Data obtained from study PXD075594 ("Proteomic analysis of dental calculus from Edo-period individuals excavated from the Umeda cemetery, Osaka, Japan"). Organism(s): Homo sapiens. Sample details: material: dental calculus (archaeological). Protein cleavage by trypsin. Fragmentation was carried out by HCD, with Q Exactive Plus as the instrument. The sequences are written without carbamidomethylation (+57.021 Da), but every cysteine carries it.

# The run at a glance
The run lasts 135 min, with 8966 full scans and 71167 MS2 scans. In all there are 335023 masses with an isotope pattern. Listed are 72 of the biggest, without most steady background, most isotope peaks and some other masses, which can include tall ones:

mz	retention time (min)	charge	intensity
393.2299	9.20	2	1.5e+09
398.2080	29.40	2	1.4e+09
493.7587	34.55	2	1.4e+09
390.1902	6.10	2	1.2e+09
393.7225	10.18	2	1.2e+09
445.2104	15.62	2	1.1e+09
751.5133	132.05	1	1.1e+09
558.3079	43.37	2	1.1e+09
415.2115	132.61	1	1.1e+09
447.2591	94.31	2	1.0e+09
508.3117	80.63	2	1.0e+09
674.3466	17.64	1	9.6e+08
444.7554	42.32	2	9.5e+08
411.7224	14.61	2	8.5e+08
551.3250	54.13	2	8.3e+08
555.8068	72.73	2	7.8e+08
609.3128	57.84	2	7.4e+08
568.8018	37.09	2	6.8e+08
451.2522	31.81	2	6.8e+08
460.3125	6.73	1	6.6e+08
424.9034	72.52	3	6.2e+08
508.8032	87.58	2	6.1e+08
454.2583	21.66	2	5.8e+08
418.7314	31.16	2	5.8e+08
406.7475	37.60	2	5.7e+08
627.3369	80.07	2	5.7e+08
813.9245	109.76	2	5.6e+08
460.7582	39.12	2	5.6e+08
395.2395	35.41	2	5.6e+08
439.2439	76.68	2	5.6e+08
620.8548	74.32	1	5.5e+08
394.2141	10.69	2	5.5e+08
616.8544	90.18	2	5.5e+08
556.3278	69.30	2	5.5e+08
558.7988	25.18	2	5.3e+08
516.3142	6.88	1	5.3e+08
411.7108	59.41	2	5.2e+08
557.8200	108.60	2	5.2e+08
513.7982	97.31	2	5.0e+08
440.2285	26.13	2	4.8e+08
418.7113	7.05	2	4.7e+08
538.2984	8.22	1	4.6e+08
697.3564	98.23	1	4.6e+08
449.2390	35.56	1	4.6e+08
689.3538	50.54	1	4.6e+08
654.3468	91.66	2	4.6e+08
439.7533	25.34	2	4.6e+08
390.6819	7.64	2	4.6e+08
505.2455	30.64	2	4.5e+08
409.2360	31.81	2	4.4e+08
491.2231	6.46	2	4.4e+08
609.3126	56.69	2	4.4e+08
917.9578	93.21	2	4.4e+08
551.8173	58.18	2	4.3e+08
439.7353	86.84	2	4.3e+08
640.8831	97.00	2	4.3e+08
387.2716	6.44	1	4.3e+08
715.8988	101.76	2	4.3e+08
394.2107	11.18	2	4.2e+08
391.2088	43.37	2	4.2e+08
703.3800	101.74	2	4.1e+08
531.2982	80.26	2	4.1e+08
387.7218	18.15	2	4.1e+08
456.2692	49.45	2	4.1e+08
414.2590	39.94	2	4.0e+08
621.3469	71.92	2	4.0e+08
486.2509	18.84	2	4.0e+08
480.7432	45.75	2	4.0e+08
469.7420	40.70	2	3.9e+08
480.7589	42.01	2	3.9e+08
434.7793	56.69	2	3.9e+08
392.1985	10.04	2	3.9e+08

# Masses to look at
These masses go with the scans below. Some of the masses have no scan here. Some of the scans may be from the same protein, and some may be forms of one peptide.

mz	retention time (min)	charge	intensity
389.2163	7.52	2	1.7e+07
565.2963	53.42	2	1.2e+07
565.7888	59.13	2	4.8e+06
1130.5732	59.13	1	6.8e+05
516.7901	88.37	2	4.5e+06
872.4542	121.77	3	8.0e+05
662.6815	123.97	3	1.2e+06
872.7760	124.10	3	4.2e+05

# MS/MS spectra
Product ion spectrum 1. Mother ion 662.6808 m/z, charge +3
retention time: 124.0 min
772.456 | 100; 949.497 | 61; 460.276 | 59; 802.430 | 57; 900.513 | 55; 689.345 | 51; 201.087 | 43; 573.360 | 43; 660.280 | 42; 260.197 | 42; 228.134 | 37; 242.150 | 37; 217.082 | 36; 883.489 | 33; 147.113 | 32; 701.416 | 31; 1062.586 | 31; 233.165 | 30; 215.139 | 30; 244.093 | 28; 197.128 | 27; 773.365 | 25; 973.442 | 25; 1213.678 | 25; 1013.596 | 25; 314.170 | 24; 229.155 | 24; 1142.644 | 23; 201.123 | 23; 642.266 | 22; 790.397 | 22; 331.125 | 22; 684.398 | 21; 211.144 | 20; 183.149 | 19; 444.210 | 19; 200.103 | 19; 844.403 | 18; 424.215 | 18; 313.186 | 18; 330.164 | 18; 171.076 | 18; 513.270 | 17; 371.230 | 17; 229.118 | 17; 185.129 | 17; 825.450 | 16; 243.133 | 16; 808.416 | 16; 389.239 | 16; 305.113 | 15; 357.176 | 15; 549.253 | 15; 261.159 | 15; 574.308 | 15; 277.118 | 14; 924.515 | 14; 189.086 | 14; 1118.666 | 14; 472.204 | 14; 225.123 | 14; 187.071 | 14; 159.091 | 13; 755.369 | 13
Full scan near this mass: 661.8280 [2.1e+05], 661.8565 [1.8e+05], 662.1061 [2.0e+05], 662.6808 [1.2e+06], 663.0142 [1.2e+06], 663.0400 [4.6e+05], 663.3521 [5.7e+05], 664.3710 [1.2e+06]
Peaks accounted for:
| m/z | ion |
|---|---|
| 147.113 | y1 |
| 260.197 | y2 |
| 389.239 | y3 |
| 460.276 | y4 |
| 573.360 | y5 |
| 701.416 | y6 |
| 772.456 | y7 |
| 900.513 | y8 |
| 1013.596 | y9 |
| 1142.644 | y10 |
| 1213.678 | y11 |
| 217.082 | b2 |
| 330.164 | b3 |
| 660.280 | b6 |
| 773.365 | b7 |
| 844.403 | b8 |
| 973.442 | b9 |
| 371.230 | y3-H2O |
| 684.398 | y6-NH3 |
| 883.489 | y8-NH3 |
| 642.266 | b6-H2O |
| 189.086 | a2 |
| 185.129 | int(IA) |
| 200.103 | int(QA) |
| 201.087 | int(AE) |
| 201.123 | int(LS) |
| 215.139 | int(EL-CO) |
| 225.123 | int(EL-H2O) |
| 229.118 | int(DL) |
| 242.150 | int(QI) |
| 243.133 | int(EL) |
| 244.093 | int(DQ) |
| 313.186 | int(QIA) |
| 314.170 | int(IAE) |
| 331.125 | int(SDQ) |
| 357.176 | int(DQI) |
| 444.210 | int(LSDQ) |
Suggested sequence: TDLSDQIAELQAQIAELK (99%)

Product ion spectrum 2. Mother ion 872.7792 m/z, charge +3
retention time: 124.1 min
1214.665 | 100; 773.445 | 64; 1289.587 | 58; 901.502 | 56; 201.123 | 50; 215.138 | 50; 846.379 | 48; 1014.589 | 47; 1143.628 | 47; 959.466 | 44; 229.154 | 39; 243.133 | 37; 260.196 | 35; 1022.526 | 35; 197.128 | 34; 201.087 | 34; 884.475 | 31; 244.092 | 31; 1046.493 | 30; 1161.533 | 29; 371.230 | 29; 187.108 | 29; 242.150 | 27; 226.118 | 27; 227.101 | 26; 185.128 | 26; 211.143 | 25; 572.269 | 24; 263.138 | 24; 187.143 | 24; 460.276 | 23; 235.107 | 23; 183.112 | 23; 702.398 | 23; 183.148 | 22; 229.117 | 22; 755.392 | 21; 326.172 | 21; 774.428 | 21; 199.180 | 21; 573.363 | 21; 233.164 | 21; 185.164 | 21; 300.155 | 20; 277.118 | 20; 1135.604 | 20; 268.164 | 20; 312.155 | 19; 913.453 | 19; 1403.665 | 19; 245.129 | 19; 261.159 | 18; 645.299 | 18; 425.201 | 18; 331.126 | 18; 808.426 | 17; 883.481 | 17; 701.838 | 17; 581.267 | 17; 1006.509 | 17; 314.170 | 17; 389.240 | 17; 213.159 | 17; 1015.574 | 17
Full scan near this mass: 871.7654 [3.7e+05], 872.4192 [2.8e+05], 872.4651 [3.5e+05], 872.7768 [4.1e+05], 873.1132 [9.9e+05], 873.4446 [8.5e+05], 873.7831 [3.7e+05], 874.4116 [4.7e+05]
Against scan 1, this peptide measures about 630.30 Da heavier. Recurring here: scan 1's y2, y3, y4 and y5.
Peaks accounted for:
| m/z | ion |
|---|---|
| 260.196 | y2 |
| 389.240 | y3 |
| 460.276 | y4 |
| 573.363 | y5 |
| 702.398 | y6 |
| 773.445 | y7 |
| 901.502 | y8 |
| 1014.589 | y9 |
| 1143.628 | y10 |
| 1214.665 | y11 |
| 371.230 | b3 |
| 846.379 | b8 |
| 959.466 | b9 |
| 1046.493 | b10 |
| 1161.533 | b11 |
| 581.267 | b11(2+) |
| 1289.587 | b12 |
| 645.299 | b12(2+) |
| 701.838 | b13(2+) |
| 883.481 | y8-H2O |
| 884.475 | y8-NH3 |
| 263.138 | b5-H2O(2+) |
| 572.269 | b11-H2O(2+) |
| 913.453 | b17-H2O(2+) |
| 183.112 | int(LS-H2O) |
| 185.128 | int(IA) |
| 201.087 | int(AE) |
| 201.123 | int(LS) |
| 215.138 | int(LE-CO) |
| 229.117 | int(DL) |
| 242.150 | int(QI) |
| 243.133 | int(LE) |
| 244.092 | int(DQ) |
| 300.155 | int(LEG) |
| 314.170 | int(IAE) |
| 331.126 | int(SDQ) |
Suggested sequence: KLEGDSTDLSDQIAELQAQ(deam)IAELK (99%)

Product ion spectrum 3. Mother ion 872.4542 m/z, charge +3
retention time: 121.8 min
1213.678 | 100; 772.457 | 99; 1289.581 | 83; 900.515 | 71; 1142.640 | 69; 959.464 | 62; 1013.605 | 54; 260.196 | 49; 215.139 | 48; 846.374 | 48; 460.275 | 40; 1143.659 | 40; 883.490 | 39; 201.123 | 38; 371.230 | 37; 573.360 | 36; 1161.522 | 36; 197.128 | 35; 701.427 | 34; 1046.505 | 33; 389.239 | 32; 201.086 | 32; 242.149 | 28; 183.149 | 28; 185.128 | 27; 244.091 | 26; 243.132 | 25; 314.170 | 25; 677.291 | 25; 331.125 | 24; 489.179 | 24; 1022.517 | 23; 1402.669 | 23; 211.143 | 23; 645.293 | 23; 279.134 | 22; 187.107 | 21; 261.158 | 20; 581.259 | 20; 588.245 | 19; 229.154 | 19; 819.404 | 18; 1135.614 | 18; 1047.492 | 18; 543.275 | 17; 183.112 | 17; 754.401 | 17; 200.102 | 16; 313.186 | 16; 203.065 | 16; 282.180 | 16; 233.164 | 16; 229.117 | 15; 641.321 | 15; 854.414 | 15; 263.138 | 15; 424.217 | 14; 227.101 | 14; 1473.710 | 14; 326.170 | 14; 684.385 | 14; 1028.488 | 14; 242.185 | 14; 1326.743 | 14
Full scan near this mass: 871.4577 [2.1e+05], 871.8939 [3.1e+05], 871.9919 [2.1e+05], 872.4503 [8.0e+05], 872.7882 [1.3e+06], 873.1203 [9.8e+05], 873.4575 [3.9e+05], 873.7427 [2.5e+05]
Compared with scan 2, the neutral mass is about 0.97 Da lighter. Shared peaks include scan 2's b11, b11(2+), b12, b12(2+), y2, y3, y4 and y5. Moved by the same mass: that scan's y6 to 701.427, y7 to 772.457, y8 to 900.515, y9 to 1013.605, y10 to 1142.640.
Peaks accounted for:
| m/z | ion |
|---|---|
| 260.196 | y2 |
| 389.239 | y3 |
| 460.275 | y4 |
| 573.360 | y5 |
| 701.427 | y6 |
| 772.457 | y7 |
| 900.515 | y8 |
| 1013.605 | y9 |
| 1142.640 | y10 |
| 1213.678 | y11 |
| 1326.743 | y12 |
| 242.185 | b2 |
| 371.230 | b3 |
| 543.275 | b5 |
| 846.374 | b8 |
| 959.464 | b9 |
| 1046.505 | b10 |
| 1161.522 | b11 |
| 581.259 | b11(2+) |
| 1289.581 | b12 |
| 645.293 | b12(2+) |
| 1402.669 | b13 |
| 1473.710 | b14 |
| 684.385 | y6-NH3 |
| 883.490 | y8-NH3 |
| 263.138 | b5-H2O(2+) |
| 1028.488 | b10-H2O |
| 183.112 | int(LS-H2O) |
| 185.128 | int(IA) |
| 200.102 | int(QA) |
| 201.086 | int(AE) |
| 201.123 | int(LS) |
| 203.065 | int(DS) |
| 215.139 | int(LE-CO) |
| 229.117 | int(DL) |
| 242.149 | int(QI) |
| 243.132 | int(LE) |
| 244.091 | int(DQ) |
| 313.186 | int(QIA) |
| 314.170 | int(IAE) |
| 331.125 | int(SDQ) |
Suggested sequence: KLEGDSTDLSDQIAELQAQIAELK (99%)

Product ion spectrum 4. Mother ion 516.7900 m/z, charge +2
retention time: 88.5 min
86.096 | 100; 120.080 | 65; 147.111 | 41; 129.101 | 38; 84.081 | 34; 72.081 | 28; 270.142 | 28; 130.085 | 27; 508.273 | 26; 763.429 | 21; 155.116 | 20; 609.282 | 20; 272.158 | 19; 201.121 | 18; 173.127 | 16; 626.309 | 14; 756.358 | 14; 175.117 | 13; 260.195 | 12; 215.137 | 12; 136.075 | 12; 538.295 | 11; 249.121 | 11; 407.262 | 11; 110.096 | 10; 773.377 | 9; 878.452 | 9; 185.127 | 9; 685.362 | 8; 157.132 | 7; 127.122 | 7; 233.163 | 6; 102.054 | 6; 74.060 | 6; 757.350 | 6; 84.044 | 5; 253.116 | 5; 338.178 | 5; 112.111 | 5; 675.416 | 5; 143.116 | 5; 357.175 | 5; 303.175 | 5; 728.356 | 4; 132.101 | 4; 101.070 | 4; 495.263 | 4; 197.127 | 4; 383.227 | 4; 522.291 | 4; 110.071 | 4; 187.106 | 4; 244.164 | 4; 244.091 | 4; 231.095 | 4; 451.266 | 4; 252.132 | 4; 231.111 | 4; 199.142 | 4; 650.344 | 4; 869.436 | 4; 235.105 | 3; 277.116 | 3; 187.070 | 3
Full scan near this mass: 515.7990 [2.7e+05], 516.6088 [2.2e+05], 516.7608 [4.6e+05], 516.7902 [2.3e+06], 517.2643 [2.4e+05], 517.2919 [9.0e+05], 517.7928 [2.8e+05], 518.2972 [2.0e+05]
Peaks accounted for:
| m/z | ion |
|---|---|
| 147.111 | y1 |
| 260.195 | y2 |
| 407.262 | y3 |
| 522.291 | y4 |
| 650.344 | y5 |
| 763.429 | y6 |
| 270.142 | b2 |
| 383.227 | b3 |
| 626.309 | b5 |
| 773.377 | b6 |
| 129.101 | y1-H2O |
| 130.085 | y1-NH3 |
| 252.132 | b2-H2O |
| 253.116 | b2-NH3 |
| 609.282 | b5-NH3 |
| 869.436 | b7-NH3 |
| 508.273 | prec-NH3(2+) |
| 244.091 | int(QD) |
| 357.175 | int(IQD) |
| 84.044 | immonium Q-NH3 |
| 84.081 | immonium K-NH3 |
| 86.096 | immonium L/I |
| 101.070 | immonium Q |
| 120.080 | immonium F |
Suggested sequence: (+26)-DKIQDFLK (85%)

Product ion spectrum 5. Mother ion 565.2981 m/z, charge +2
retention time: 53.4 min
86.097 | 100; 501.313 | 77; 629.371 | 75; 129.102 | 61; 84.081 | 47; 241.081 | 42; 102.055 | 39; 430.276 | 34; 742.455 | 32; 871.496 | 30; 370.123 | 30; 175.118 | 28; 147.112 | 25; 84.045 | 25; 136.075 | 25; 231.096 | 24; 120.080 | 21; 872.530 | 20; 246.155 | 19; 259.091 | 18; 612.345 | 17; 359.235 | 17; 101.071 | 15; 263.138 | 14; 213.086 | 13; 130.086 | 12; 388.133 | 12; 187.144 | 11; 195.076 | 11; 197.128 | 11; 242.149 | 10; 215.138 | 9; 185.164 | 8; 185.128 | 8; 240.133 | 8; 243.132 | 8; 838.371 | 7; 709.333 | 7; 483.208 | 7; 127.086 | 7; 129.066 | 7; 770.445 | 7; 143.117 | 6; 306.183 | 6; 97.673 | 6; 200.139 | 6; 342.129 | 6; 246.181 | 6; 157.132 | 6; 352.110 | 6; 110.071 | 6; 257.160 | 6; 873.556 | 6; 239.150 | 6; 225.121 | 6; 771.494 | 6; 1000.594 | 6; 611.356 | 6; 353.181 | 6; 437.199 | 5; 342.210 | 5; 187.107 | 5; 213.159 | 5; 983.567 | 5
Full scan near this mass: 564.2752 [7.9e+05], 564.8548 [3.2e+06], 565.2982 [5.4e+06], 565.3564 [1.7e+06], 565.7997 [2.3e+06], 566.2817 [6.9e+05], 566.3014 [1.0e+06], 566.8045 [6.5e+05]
Peaks accounted for:
| m/z | ion |
|---|---|
| 175.118 | y1 |
| 246.155 | y2 |
| 359.235 | y3 |
| 430.276 | y4 |
| 501.313 | y5 |
| 629.371 | y6 |
| 742.455 | y7 |
| 871.496 | y8 |
| 259.091 | b2 |
| 388.133 | b3 |
| 342.210 | y3-NH3 |
| 612.345 | y6-NH3 |
| 241.081 | b2-H2O |
| 370.123 | b3-H2O |
| 483.208 | b4-H2O |
| 102.055 | a1 |
| 231.096 | a2 |
| 157.132 | int(AL-CO) |
| 185.128 | int(AL) |
| 215.138 | int(EL-CO) |
| 225.121 | int(EL-H2O) |
| 242.149 | int(LQ) |
| 243.132 | int(EL) |
| 84.045 | immonium E-H2O |
| 86.097 | immonium L/I |
| 101.071 | immonium Q |
Suggested sequence: EEELQAALAR (99%)

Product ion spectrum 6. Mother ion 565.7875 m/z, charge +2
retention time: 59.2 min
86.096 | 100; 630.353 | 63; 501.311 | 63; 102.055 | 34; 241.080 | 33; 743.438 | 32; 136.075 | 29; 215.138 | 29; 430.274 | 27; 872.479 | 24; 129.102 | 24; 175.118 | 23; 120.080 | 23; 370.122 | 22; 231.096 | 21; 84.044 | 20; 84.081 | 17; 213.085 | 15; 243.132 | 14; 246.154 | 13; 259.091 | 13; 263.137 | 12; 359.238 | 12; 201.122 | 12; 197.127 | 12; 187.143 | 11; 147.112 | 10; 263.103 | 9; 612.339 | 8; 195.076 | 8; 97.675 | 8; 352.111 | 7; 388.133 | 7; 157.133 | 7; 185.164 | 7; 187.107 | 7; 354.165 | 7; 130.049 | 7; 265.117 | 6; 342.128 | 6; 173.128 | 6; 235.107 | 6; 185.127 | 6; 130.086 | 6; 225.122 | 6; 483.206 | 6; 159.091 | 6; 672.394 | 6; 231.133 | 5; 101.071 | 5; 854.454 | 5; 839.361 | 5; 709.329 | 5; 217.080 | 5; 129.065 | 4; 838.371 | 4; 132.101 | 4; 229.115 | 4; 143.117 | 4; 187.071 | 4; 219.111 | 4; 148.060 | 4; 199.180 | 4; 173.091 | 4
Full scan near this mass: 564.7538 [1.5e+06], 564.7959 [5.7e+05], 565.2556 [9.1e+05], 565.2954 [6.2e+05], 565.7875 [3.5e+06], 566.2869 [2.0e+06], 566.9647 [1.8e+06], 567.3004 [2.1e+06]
Against scan 5, the neutral mass is about 0.98 Da heavier. Recurring here: that scan's b2, b3, y1, y2, y3, y4 and y5. Moved by the same mass: scan 5's y6 to 630.353, y7 to 743.438, y8 to 872.479.
Peaks accounted for:
| m/z | ion |
|---|---|
| 175.118 | y1 |
| 246.154 | y2 |
| 359.238 | y3 |
| 430.274 | y4 |
| 501.311 | y5 |
| 630.353 | y6 |
| 743.438 | y7 |
| 872.479 | y8 |
| 259.091 | b2 |
| 388.133 | b3 |
| 241.080 | b2-H2O |
| 370.122 | b3-H2O |
| 483.206 | b4-H2O |
| 102.055 | a1 |
| 231.096 | a2 |
| 157.133 | int(AL-CO) |
| 185.127 | int(AL) |
| 215.138 | int(EL-CO) |
| 225.122 | int(EL-H2O) |
| 243.132 | int(EL) |
| 84.044 | immonium E-H2O |
| 86.096 | immonium L/I |
Suggested sequence: EEELQ(deam)AALAR (99%)

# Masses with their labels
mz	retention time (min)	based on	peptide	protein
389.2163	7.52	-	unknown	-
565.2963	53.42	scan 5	EEELQAALAR	MYH9 (or a close relative)
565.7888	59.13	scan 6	EEELQ(deam)AALAR	MYH9 (or a close relative)
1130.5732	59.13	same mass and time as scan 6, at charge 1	EEELQ(deam)AALAR	MYH9 (or a close relative)
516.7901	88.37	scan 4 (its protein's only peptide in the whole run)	(+26)-DKIQDFLK	PRIM2 (rests on one peptide)
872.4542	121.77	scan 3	KLEGDSTDLSDQIAELQAQIAELK	MYH9
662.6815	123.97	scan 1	TDLSDQIAELQAQIAELK	MYH9
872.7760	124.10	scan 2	KLEGDSTDLSDQIAELQAQ(deam)IAELK	MYH9

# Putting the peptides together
- Scans 1, 2, 3, 5 and 6: 3 peptides of Myosin-9 (MYH9, P35579). These scans cover residues 1052-1075 and 1082-1091 of its 1960 residues. 1 of the peptides could also come from a close relative.